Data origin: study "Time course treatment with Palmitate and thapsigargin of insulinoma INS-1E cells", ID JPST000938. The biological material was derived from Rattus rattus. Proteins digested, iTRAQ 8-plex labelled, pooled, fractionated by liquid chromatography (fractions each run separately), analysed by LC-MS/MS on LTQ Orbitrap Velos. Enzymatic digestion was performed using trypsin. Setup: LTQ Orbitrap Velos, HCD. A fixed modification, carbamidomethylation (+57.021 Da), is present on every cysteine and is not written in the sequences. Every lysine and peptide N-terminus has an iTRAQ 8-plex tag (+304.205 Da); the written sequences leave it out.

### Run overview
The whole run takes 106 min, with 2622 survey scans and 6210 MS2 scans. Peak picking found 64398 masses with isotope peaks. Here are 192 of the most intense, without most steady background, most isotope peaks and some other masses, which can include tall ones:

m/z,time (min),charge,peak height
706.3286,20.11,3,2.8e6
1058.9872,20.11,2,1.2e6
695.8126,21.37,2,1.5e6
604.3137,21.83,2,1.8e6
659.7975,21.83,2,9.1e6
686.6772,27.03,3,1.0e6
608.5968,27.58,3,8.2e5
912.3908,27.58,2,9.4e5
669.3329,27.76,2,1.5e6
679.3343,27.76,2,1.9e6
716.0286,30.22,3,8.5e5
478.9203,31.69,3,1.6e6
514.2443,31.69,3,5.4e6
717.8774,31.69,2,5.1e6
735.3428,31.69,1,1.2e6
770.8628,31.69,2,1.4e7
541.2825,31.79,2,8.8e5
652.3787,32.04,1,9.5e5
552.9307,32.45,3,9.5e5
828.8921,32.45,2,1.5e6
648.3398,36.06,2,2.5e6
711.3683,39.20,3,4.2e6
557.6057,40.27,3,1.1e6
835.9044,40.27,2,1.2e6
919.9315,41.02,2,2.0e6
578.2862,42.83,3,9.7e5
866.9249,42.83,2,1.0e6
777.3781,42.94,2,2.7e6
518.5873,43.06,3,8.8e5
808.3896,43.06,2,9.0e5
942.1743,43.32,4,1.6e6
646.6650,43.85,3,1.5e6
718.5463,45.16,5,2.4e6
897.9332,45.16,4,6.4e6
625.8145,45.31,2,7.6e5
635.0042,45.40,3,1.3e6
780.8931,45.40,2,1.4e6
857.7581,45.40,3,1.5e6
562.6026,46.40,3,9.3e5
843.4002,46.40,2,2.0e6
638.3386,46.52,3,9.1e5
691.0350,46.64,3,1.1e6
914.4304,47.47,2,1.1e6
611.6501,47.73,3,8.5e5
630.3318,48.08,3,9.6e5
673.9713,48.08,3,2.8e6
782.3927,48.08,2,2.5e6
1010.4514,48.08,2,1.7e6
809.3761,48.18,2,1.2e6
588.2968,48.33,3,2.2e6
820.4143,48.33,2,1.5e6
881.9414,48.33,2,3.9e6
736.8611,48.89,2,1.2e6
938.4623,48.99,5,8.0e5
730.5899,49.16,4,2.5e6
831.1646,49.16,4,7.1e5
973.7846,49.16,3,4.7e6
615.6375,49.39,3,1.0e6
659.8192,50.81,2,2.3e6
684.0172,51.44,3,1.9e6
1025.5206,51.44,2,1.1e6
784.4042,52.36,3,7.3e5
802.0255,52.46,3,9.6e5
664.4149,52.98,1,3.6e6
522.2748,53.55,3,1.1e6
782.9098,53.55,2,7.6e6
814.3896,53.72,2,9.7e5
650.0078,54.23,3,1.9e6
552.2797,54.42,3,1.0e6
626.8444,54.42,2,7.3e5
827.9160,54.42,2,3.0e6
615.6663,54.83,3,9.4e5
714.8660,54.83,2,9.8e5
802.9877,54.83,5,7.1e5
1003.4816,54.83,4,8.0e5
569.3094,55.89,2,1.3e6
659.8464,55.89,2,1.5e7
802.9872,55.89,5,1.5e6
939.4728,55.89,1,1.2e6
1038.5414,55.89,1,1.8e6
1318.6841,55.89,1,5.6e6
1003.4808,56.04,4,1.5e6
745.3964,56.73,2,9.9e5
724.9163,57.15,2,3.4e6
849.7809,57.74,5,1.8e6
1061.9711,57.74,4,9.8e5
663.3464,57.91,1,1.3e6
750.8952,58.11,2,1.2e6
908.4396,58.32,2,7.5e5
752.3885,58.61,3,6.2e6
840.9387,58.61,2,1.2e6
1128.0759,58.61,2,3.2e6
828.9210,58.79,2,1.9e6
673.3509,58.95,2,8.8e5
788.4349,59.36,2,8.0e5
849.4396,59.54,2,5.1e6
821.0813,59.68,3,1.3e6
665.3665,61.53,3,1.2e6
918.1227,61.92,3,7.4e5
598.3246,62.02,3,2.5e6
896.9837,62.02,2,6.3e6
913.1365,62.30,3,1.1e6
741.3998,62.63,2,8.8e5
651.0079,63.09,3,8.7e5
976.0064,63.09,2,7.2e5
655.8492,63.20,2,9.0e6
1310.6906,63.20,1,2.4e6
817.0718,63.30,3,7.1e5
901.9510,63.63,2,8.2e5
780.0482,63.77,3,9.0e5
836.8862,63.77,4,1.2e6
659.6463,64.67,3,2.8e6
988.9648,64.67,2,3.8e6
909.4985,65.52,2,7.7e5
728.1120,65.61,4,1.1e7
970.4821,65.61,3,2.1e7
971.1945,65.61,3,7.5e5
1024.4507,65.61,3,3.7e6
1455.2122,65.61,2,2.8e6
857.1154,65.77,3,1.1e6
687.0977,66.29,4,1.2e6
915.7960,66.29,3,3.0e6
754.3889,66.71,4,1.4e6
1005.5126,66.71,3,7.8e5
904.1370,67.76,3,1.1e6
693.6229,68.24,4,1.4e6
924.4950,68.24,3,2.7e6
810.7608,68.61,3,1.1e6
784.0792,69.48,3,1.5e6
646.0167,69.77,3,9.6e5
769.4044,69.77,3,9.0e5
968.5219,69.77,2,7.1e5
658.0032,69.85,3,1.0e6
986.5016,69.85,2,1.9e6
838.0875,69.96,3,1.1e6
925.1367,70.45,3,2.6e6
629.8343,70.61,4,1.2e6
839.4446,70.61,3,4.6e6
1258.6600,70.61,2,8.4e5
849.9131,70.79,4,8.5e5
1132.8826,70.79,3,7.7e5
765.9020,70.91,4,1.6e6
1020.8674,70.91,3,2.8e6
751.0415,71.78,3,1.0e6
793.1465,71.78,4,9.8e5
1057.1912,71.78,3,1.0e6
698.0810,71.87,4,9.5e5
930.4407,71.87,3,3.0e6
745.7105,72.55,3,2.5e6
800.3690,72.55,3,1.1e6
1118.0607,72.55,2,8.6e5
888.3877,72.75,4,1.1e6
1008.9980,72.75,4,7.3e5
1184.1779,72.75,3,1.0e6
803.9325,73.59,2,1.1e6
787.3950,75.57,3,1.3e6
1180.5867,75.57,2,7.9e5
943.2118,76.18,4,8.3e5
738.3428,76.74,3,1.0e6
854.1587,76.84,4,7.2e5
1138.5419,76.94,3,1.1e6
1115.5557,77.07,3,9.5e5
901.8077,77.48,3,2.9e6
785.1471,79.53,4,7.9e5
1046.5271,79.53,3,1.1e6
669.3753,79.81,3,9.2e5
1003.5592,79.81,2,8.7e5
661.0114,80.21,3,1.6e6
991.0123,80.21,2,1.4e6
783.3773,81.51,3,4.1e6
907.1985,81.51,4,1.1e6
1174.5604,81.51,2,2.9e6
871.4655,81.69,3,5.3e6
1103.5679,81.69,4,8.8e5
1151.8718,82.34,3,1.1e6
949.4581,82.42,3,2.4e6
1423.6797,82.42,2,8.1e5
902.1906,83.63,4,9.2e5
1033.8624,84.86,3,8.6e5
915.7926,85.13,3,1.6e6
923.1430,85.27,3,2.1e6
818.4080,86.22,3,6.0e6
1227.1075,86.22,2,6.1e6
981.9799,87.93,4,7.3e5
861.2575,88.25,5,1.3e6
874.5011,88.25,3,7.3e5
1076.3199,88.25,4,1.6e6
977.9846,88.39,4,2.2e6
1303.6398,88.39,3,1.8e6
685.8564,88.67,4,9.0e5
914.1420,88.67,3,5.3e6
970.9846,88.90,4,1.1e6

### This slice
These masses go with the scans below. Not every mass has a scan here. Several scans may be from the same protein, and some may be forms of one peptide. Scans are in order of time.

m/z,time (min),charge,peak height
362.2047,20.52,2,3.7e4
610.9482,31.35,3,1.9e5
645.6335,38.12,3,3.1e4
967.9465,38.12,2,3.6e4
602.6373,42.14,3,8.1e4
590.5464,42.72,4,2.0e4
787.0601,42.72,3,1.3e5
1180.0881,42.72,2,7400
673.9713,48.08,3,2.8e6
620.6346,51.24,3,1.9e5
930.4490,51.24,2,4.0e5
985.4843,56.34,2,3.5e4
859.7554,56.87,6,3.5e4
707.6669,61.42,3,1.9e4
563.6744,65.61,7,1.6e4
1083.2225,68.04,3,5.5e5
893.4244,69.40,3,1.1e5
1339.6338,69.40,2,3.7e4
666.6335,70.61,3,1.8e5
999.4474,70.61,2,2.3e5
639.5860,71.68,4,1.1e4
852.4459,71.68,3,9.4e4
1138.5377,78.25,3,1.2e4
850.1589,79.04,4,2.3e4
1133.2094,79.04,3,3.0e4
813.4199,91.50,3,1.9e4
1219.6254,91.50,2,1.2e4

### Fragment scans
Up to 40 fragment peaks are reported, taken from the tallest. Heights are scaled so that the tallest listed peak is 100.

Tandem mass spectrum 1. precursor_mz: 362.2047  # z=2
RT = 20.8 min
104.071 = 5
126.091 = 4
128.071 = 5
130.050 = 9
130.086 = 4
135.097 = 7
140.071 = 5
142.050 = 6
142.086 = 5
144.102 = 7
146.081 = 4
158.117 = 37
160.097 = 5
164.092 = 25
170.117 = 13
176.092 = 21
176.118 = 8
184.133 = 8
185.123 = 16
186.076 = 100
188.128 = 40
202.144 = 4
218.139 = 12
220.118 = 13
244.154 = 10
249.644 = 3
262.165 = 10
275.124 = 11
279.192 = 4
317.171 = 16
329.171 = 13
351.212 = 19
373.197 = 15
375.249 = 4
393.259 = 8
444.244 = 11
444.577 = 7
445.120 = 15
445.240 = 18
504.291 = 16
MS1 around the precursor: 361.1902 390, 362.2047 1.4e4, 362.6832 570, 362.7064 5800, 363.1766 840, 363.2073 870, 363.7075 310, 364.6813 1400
ID: none found

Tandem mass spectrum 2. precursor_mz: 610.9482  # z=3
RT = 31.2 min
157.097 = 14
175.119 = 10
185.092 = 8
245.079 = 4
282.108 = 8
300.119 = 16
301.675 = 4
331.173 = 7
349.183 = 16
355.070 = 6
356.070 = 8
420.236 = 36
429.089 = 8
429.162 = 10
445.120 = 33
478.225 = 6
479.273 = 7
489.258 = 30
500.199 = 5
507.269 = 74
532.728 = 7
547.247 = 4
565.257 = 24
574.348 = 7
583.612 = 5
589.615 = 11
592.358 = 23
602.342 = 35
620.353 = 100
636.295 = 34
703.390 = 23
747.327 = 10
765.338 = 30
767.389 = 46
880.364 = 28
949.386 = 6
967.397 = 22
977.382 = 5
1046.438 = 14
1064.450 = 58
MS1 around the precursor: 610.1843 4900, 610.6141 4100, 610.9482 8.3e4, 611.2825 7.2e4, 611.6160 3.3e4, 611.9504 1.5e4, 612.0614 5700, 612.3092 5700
ID: DSLM(+15.99)PSDEASESSR (0.99)
Identified fragments: 157.097 [internal PS-28] | 175.119 [y1] | 185.092 [internal PS] | 245.079 [internal DE] | 282.108 [internal PSD-18] | 300.119 [internal PSD] | 331.173 [y3-18] | 349.183 [y3] | 420.236 [b1] | 429.162 [internal PSDE] | 478.225 [y4] | 479.273 [a2] | 489.258 [b2-18] | 500.199 [internal PSDEA] | 507.269 [b2] | 532.728 [y10^2] | 547.247 [y5-18] | 565.257 [y5] | 589.615 [precursor-64^3] | 592.358 [a3] | 602.342 [b3-18] | 620.353 [b3] | 636.295 [y6] | 703.390 [b4-64] | 747.327 [y7-18] | 765.338 [y7] | 767.389 [b4] | 880.364 [y8] | 949.386 [y9-18] | 967.397 [y9] | 1046.438 [y10-18] | 1064.450 [y10]

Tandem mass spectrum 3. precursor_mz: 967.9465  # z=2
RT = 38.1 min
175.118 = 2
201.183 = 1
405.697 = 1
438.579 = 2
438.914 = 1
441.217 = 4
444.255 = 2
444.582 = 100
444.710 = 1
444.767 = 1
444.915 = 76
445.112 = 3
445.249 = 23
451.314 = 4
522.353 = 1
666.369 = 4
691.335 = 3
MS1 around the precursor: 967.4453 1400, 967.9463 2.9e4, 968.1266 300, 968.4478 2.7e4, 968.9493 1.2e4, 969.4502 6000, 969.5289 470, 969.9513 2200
ID: SSADTEFSDGSTAAER (0.60)
Identified fragments: 175.118 [y1] | 691.335 [y7]

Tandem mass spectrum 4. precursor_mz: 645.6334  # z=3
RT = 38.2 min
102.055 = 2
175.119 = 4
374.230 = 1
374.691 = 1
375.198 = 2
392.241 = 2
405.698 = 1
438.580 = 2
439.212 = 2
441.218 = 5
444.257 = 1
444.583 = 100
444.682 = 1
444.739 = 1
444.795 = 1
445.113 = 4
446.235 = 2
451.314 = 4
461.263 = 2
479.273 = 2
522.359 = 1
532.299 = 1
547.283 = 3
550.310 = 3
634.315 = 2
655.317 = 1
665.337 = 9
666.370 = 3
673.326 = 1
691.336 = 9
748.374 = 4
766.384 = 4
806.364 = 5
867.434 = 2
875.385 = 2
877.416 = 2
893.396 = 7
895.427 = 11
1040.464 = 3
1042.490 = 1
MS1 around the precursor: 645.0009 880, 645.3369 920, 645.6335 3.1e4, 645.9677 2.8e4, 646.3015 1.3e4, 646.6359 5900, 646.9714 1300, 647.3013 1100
ID: SSADTEFSDGSTAAER (0.99)
Identified fragments: 102.055 [E immonium] | 175.119 [y1] | 375.198 [y3] | 392.241 [b1] | 446.235 [y4] | 461.263 [b2-18] | 479.273 [b2] | 532.299 [b3-18] | 547.283 [y5] | 550.310 [b3] | 634.315 [y6] | 665.337 [b4] | 673.326 [y7-18] | 691.336 [y7] | 748.374 [b5-18] | 766.384 [b5] | 806.364 [y8] | 867.434 [a6] | 875.385 [y9-18] | 877.416 [b6-18] | 893.396 [y9] | 895.427 [b6] | 1040.464 [y10] | 1042.490 [b7]

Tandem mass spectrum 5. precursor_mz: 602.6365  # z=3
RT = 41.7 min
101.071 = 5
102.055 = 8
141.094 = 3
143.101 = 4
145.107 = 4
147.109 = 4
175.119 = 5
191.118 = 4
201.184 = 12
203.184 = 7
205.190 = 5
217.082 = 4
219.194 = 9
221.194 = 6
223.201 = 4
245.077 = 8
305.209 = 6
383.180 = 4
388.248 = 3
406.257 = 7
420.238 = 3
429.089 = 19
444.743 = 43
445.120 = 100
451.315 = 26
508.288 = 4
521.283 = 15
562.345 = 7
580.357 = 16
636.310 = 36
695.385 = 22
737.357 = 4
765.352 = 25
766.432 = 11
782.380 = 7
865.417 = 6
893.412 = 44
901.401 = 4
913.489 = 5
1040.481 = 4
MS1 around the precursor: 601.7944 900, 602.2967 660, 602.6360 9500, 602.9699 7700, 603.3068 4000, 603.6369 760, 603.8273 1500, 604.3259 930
ID: TDDEQFADEK (0.99)
Identified fragments: 101.071 [Q immonium] | 102.055 [E immonium] | 217.082 [internal DE-28] | 245.077 [internal DE] | 305.209 [tag ion] | 406.257 [b1] | 451.315 [y1] | 521.283 [b2] | 562.345 [y2-18] | 580.357 [y2] | 636.310 [b3] | 695.385 [y3] | 737.357 [a4] | 765.352 [b4] | 865.417 [a5] | 893.412 [b5] | 913.489 [y5] | 1040.481 [b6]

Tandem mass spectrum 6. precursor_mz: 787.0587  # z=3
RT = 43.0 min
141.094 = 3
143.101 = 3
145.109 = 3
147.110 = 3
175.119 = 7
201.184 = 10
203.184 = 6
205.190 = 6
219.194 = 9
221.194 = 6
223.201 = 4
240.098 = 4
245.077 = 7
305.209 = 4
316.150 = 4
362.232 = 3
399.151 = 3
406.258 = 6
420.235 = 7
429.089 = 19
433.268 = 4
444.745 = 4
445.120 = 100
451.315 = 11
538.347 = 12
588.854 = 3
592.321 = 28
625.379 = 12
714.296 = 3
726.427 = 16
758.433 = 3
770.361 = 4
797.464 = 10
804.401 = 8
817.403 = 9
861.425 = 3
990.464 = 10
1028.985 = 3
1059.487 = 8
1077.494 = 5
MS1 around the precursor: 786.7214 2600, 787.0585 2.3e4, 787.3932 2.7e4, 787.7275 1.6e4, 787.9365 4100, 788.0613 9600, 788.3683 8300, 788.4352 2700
ID: TGEPDGESLDEQATSSK (0.99)
Identified fragments: 305.209 [tag ion] | 316.150 [internal SLD] | 399.151 [internal GEPD] | 406.258 [b1] | 451.315 [y1] | 538.347 [y2] | 592.321 [b3] | 625.379 [y3] | 726.427 [y4] | 797.464 [y5] | 804.401 [b5] | 861.425 [b6] | 990.464 [b7] | 1059.487 [b8-18] | 1077.494 [b8]

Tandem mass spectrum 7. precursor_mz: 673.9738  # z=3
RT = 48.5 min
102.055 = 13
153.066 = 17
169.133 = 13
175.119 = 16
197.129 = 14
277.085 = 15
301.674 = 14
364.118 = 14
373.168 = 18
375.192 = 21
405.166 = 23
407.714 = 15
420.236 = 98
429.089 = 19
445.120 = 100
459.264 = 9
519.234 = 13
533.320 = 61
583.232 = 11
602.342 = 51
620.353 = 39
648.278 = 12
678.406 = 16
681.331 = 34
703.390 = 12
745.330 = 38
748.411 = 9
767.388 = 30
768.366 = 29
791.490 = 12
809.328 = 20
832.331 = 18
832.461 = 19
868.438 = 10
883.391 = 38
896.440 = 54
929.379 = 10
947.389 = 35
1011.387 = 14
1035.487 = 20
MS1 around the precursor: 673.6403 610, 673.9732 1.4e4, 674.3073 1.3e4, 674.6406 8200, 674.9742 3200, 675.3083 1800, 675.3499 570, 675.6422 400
ID: DISM(+15.99)EIDSPENM(+31.99)MR (0.45); else DISM(+15.99)EIDSPENMM(+31.99)R (0.40)
Identified fragments (top candidate): 102.055 [E immonium] | 175.119 [y1] | 277.085 [internal M(+15.99)E] | 364.118 [internal SM(+15.99)E] | 405.166 [y6^2] | 420.236 [b1] | 533.320 [b2] | 583.232 [y4] | 602.342 [b3-18] | 620.353 [b3] | 703.390 [b4-64] | 767.388 [b4] | 809.328 [y6] | 868.438 [a5] | 896.440 [b5] | 1011.387 [y8]

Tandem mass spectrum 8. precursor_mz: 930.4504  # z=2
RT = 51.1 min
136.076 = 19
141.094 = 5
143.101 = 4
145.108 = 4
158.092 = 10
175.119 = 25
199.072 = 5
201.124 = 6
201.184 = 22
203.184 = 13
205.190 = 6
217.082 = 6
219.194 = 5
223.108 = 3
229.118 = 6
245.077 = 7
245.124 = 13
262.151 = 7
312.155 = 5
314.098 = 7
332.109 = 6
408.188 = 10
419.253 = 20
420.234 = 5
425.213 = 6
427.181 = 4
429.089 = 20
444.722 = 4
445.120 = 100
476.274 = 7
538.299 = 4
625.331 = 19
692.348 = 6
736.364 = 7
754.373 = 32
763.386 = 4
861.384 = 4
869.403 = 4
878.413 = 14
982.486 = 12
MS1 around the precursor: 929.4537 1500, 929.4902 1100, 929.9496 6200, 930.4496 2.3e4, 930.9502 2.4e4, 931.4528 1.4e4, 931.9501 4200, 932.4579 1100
ID: NGSEADIDESLYSR (0.99)
Identified fragments: 136.076 [Y immonium] | 158.092 [y1-17] | 175.119 [y1] | 199.072 [internal SE-18] | 201.124 [internal SL] | 217.082 [internal SE] | 229.118 [internal DI] | 245.077 [internal DE] | 245.124 [y2-17] | 262.151 [y2] | 314.098 [internal DES-18] | 332.109 [internal DES] | 408.188 [y3-17] | 419.253 [b1] | 425.213 [y3] | 476.274 [b2] | 538.299 [y4] | 625.331 [y5] | 692.348 [b4] | 736.364 [y6-18] | 754.373 [y6] | 763.386 [b5] | 861.384 [b6-17] | 869.403 [y7] | 878.413 [b6] | 982.486 [y8]

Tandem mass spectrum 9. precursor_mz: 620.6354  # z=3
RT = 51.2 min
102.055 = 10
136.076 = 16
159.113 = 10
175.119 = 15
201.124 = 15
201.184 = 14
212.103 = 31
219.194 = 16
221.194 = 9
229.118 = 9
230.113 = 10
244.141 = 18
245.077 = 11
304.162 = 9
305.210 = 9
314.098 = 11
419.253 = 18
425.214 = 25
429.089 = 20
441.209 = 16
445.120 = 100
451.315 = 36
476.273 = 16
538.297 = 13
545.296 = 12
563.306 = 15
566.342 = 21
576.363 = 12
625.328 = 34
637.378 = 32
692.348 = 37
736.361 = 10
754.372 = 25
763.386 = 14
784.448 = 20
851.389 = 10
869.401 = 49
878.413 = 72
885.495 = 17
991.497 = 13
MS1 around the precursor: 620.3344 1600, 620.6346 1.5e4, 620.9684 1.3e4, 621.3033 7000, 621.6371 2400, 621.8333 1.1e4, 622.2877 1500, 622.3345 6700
Same neutral mass as scan 8, in a different charge state and at about the same time. Recurring here: scan 8's b5, b6, y1, y3, y4, y5, y6 and y7.
ID: NGSEADIDESLYSR (0.99)
Identified fragments: 102.055 [E immonium] | 136.076 [Y immonium] | 175.119 [y1] | 201.124 [internal SL] | 229.118 [internal DI] | 244.141 [y2-18] | 245.077 [internal DE] | 304.162 [y5-18^2] | 305.210 [tag ion] | 419.253 [b1] | 425.214 [y3] | 476.273 [b2] | 538.297 [y4] | 545.296 [b3-18] | 563.306 [b3] | 625.328 [y5] | 692.348 [b4] | 736.361 [y6-18] | 754.372 [y6] | 763.386 [b5] | 851.389 [y7-18] | 869.401 [y7] | 878.413 [b6] | 991.497 [b7]

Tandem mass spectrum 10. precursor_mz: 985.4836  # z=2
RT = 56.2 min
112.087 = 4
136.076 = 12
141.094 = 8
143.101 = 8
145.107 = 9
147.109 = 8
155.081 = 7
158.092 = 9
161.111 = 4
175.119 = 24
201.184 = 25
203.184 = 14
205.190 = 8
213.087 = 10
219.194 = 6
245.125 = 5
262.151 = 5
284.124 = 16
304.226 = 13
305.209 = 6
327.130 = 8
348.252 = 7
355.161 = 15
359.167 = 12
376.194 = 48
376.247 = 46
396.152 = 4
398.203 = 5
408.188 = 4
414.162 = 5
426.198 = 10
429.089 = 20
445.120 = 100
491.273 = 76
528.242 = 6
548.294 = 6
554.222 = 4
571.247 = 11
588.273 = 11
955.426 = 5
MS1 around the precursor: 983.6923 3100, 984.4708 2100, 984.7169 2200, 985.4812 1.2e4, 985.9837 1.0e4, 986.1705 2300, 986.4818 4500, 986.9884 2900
ID: ADPGEAAVGFYPDNSR (0.90)
Identified fragments: 112.087 [R-17 immonium] | 136.076 [Y immonium] | 155.081 [internal PG] | 158.092 [y1-17] | 175.119 [y1] | 213.087 [internal DP] | 245.125 [y2-17] | 262.151 [y2] | 284.124 [internal PGE] | 305.209 [tag ion] | 327.130 [internal PDN] | 348.252 [a1] | 355.161 [internal PGEA] | 359.167 [y3-17] | 376.194 [y3] | 376.247 [b1] | 408.188 [internal FYP] | 414.162 [internal PDNS] | 426.198 [internal PGEAA] | 491.273 [b2] | 571.247 [y5-17] | 588.273 [y5] | 955.426 [y8]

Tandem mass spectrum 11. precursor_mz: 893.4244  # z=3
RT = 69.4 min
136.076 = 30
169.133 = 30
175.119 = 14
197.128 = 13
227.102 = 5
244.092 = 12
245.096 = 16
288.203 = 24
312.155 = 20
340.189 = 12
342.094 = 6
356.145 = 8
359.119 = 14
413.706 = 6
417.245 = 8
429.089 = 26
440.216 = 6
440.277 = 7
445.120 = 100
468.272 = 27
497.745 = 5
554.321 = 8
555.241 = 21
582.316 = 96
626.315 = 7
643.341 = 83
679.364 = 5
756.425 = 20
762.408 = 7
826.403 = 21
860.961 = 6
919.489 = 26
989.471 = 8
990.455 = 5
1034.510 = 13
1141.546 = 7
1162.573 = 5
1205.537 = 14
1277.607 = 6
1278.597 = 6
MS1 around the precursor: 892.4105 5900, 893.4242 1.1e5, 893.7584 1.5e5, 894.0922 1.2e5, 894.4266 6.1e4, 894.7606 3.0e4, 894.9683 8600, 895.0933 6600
ID: YNPM(+15.99)YSEPVDQDYLPEELR (0.99)
Identified fragments: 136.076 [Y immonium] | 169.133 [internal PV-28] | 175.119 [y1] | 197.128 [internal PV] | 227.102 [internal EP] | 244.092 [internal DQ] | 245.096 [internal PM(+15.99)] | 288.203 [y2] | 312.155 [internal PVD] | 340.189 [internal LPE] | 356.145 [internal PEE] | 359.119 [internal DQD] | 417.245 [y3] | 440.216 [internal PVDQ] | 440.277 [a1] | 468.272 [b1] | 554.321 [a2] | 555.241 [internal PVDQD] | 582.316 [b2] | 626.315 [y5-17] | 643.341 [y5] | 679.364 [b3] | 756.425 [y6] | 762.408 [b4-64] | 826.403 [b4] | 919.489 [y7] | 989.471 [b5] | 1034.510 [y8] | 1141.546 [b7-64] | 1162.573 [y9] | 1205.537 [b7] | 1277.607 [y10] | 1278.597 [y10 isotope]

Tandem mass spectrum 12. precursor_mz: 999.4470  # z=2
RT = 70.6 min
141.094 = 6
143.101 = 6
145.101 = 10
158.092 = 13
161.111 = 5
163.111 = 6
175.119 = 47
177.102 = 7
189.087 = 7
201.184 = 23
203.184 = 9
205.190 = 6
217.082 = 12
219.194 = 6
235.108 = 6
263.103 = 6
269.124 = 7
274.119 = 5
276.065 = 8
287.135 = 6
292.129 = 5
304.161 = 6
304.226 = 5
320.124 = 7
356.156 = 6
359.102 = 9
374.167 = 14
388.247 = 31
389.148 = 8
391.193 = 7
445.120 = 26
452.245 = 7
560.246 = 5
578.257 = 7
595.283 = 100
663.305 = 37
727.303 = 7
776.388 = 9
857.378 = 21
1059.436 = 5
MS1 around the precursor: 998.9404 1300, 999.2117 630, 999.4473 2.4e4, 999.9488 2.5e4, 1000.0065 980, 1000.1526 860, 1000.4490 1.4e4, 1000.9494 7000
ID: M(+15.99)CDLVSDFDGFSER (0.99)
Identified fragments: 158.092 [y1-17] | 175.119 [y1] | 189.087 [internal SE-28] | 217.082 [internal SE] | 235.108 [internal FS] | 263.103 [internal DF] | 274.119 [internal GFS-18] | 276.065 [internal CD] | 287.135 [y2-17] | 292.129 [internal GFS] | 304.161 [y2] | 320.124 [internal FDG] | 374.167 [y3-17] | 389.148 [internal CDL] | 391.193 [y3] | 452.245 [b1] | 578.257 [y5-17] | 595.283 [y5] | 663.305 [b3-64] | 727.303 [b3] | 776.388 [b4-64] | 857.378 [y7] | 1059.436 [y9]

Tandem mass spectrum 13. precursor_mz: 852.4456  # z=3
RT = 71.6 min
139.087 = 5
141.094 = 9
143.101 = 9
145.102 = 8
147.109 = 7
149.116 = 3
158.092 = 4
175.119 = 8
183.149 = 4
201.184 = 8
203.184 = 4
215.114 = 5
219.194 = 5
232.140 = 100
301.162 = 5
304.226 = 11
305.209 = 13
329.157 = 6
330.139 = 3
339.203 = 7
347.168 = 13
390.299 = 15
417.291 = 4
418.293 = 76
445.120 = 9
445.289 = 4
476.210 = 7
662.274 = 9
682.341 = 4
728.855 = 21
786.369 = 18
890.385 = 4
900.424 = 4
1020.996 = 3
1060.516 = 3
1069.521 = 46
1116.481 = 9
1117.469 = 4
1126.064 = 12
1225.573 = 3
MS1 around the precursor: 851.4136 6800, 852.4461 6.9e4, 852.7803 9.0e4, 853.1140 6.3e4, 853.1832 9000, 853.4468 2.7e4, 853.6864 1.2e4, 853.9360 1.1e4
ID: LPLQLDDAIRPEVEGEEDGR (0.99)
Identified fragments: 158.092 [y1-17] | 175.119 [y1] | 215.114 [y2-17] | 232.140 [y2] | 305.209 [tag ion] | 329.157 [y3-18] | 330.139 [y3-17] | 339.203 [internal PLQ] | 347.168 [y3] | 390.299 [a1] | 418.293 [b1] | 476.210 [y4] | 662.274 [y6] | 682.341 [internal PLQLDD] | 728.855 [y13^2] | 786.369 [y14^2] | 890.385 [y8] | 900.424 [y16^2] | 1020.996 [y18^2] | 1060.516 [y19-18^2] | 1069.521 [y19^2] | 1116.481 [y10] | 1117.469 [y10 isotope]

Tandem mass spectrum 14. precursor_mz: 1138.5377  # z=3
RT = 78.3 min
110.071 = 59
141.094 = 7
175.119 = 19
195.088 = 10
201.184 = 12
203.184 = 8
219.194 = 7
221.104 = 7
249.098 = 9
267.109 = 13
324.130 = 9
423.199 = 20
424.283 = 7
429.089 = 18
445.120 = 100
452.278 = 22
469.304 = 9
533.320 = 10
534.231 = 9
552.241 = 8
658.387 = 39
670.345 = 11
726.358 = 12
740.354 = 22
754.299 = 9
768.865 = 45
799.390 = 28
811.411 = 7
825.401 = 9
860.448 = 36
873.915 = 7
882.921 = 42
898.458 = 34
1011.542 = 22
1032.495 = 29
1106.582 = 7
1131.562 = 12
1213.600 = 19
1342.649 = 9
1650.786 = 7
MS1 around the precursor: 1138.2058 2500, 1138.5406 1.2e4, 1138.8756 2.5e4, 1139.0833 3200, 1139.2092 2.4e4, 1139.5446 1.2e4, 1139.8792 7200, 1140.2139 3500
ID: FW(+31.99)EVISDEHGIDPSGNYVGDSDLQLER (0.90)
Identified fragments: 110.071 [H immonium] | 175.119 [y1] | 195.088 [internal HG] | 249.098 [internal EH-18] | 267.109 [internal EH] | 324.130 [internal EHG] | 423.199 [internal HGID] | 424.283 [a1] | 452.278 [b1] | 658.387 [y5] | 670.345 [b2] | 740.354 [b9^2] | 768.865 [b10^2] | 799.390 [b3] | 825.401 [b11^2] | 860.448 [y7] | 873.915 [b12-18^2] | 882.921 [b12^2] | 898.458 [b4] | 1011.542 [b5] | 1032.495 [y9] | 1131.562 [y10] | 1213.600 [b7] | 1342.649 [b8]

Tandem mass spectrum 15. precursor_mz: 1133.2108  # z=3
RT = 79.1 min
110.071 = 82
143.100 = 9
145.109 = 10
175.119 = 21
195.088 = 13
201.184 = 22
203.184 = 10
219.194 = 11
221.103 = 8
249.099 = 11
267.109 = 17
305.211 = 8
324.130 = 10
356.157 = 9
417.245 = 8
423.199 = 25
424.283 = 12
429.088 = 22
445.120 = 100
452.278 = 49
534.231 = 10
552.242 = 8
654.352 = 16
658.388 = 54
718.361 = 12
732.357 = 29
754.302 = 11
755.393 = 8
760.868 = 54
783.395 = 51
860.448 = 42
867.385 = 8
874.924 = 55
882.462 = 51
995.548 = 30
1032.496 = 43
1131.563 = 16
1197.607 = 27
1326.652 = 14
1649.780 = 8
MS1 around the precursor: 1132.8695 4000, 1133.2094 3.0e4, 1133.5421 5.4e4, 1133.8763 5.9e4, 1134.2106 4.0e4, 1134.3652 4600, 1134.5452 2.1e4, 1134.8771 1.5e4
Against scan 14, the neutral mass is about 15.98 Da lighter. Shared peaks include scan 14's b1, y1, y5, y7, y9 and y10. Moved by the same mass: that scan's b2 to 654.352, b3 to 783.395, b4 to 882.462, b5 to 995.548, b7 to 1197.607.
ID: FW(+15.99)EVISDEHGIDPSGNYVGDSDLQLER (0.90)
Identified fragments: 110.071 [H immonium] | 175.119 [y1] | 195.088 [internal HG] | 249.099 [internal EH-18] | 267.109 [internal EH] | 305.211 [tag ion] | 324.130 [internal EHG] | 356.157 [internal PSGN] | 417.245 [y3] | 423.199 [internal HGID] | 424.283 [a1] | 452.278 [b1] | 654.352 [b2] | 658.388 [y5] | 732.357 [b9^2] | 760.868 [b10^2] | 783.395 [b3] | 860.448 [y7] | 874.924 [b12^2] | 882.462 [b4] | 995.548 [b5] | 1032.496 [y9] | 1131.563 [y10] | 1197.607 [b7] | 1326.652 [b8] | 1649.780 [y15]

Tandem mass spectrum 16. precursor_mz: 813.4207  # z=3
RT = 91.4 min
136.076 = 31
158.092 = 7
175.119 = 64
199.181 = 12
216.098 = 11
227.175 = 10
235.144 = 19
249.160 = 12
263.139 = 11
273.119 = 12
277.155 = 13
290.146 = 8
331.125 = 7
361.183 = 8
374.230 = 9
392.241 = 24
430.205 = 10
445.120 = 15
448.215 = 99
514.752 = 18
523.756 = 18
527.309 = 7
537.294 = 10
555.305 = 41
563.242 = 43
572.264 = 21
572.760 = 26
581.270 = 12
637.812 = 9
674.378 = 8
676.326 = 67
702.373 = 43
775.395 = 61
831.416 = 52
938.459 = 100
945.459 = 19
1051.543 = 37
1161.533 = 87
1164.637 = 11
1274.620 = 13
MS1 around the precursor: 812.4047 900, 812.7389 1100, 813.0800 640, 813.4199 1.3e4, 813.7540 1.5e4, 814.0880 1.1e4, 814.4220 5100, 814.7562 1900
ID: SYFENTDILIYVIDSADR (0.99)
Identified fragments: 136.076 [Y immonium] | 158.092 [y1-17] | 175.119 [y1] | 199.181 [internal IL-28] | 216.098 [y4-17^2] | 227.175 [internal IL] | 235.144 [internal YV-28] | 249.160 [internal IY-28] | 263.139 [internal YV] | 273.119 [y2-17] | 277.155 [internal IY] | 290.146 [y2] | 331.125 [internal NTD] | 361.183 [y3] | 392.241 [b1] | 430.205 [y4-18] | 448.215 [y4] | 527.309 [a2] | 537.294 [b2-18] | 555.305 [b2] | 563.242 [y5] | 674.378 [a3] | 676.326 [y6] | 702.373 [b3] | 775.395 [y7] | 831.416 [b4] | 938.459 [y8] | 945.459 [b5] | 1051.543 [y9] | 1161.533 [b7] | 1274.620 [b8]

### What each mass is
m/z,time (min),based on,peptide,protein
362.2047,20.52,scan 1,unknown,-
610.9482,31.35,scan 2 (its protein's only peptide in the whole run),DSLM(+15.99)PSDEASESSR,Cacnb3 (rests on one peptide)
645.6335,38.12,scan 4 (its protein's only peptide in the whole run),SSADTEFSDGSTAAER,Ythdc2 (rests on one peptide)
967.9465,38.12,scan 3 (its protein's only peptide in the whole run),SSADTEFSDGSTAAER (uncertain),"Ythdc2, if the peptide is right (rests on one peptide)"
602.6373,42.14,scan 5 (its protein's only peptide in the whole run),TDDEQFADEK,Cab39l (rests on one peptide)
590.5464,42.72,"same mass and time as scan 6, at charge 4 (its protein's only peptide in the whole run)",TGEPDGESLDEQATSSK,Cdc42ep4 (rests on one peptide)
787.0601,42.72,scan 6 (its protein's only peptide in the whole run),TGEPDGESLDEQATSSK,Cdc42ep4 (rests on one peptide)
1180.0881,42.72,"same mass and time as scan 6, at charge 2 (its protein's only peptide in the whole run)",TGEPDGESLDEQATSSK,Cdc42ep4 (rests on one peptide)
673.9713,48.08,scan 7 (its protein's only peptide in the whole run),DISM(+15.99)EIDSPENM(+31.99)MR (site uncertain),Ccdc6 (rests on one peptide)
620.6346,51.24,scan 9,NGSEADIDESLYSR,Uba1
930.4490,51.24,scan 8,NGSEADIDESLYSR,Uba1
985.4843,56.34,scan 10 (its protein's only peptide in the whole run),ADPGEAAVGFYPDNSR,Ankle2 (rests on one peptide)
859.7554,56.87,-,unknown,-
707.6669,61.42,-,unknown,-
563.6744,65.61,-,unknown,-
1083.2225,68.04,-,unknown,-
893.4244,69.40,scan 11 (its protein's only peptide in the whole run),YNPM(+15.99)YSEPVDQDYLPEELR,Wrnip1 (rests on one peptide)
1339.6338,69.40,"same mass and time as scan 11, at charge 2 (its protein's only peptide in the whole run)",YNPM(+15.99)YSEPVDQDYLPEELR,Wrnip1 (rests on one peptide)
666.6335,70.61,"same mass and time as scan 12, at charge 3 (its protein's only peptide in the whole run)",M(+15.99)CDLVSDFDGFSER,Adss2 (rests on one peptide)
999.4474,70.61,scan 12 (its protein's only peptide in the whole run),M(+15.99)CDLVSDFDGFSER,Adss2 (rests on one peptide)
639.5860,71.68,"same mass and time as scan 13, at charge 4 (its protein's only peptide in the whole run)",LPLQLDDAIRPEVEGEEDGR,Dars1 (rests on one peptide)
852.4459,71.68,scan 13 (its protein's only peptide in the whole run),LPLQLDDAIRPEVEGEEDGR,Dars1 (rests on one peptide)
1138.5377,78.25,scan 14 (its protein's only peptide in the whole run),FW(+31.99)EVISDEHGIDPSGNYVGDSDLQLER,Tubb3 (rests on one peptide)
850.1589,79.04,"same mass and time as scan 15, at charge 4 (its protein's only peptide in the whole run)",FW(+15.99)EVISDEHGIDPSGNYVGDSDLQLER,Tubb3 (rests on one peptide)
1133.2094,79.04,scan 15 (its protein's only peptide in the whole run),FW(+15.99)EVISDEHGIDPSGNYVGDSDLQLER,Tubb3 (rests on one peptide)
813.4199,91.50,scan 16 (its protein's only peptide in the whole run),SYFENTDILIYVIDSADR,Arl3 (rests on one peptide)
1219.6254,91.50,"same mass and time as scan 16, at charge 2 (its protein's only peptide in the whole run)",SYFENTDILIYVIDSADR,Arl3 (rests on one peptide)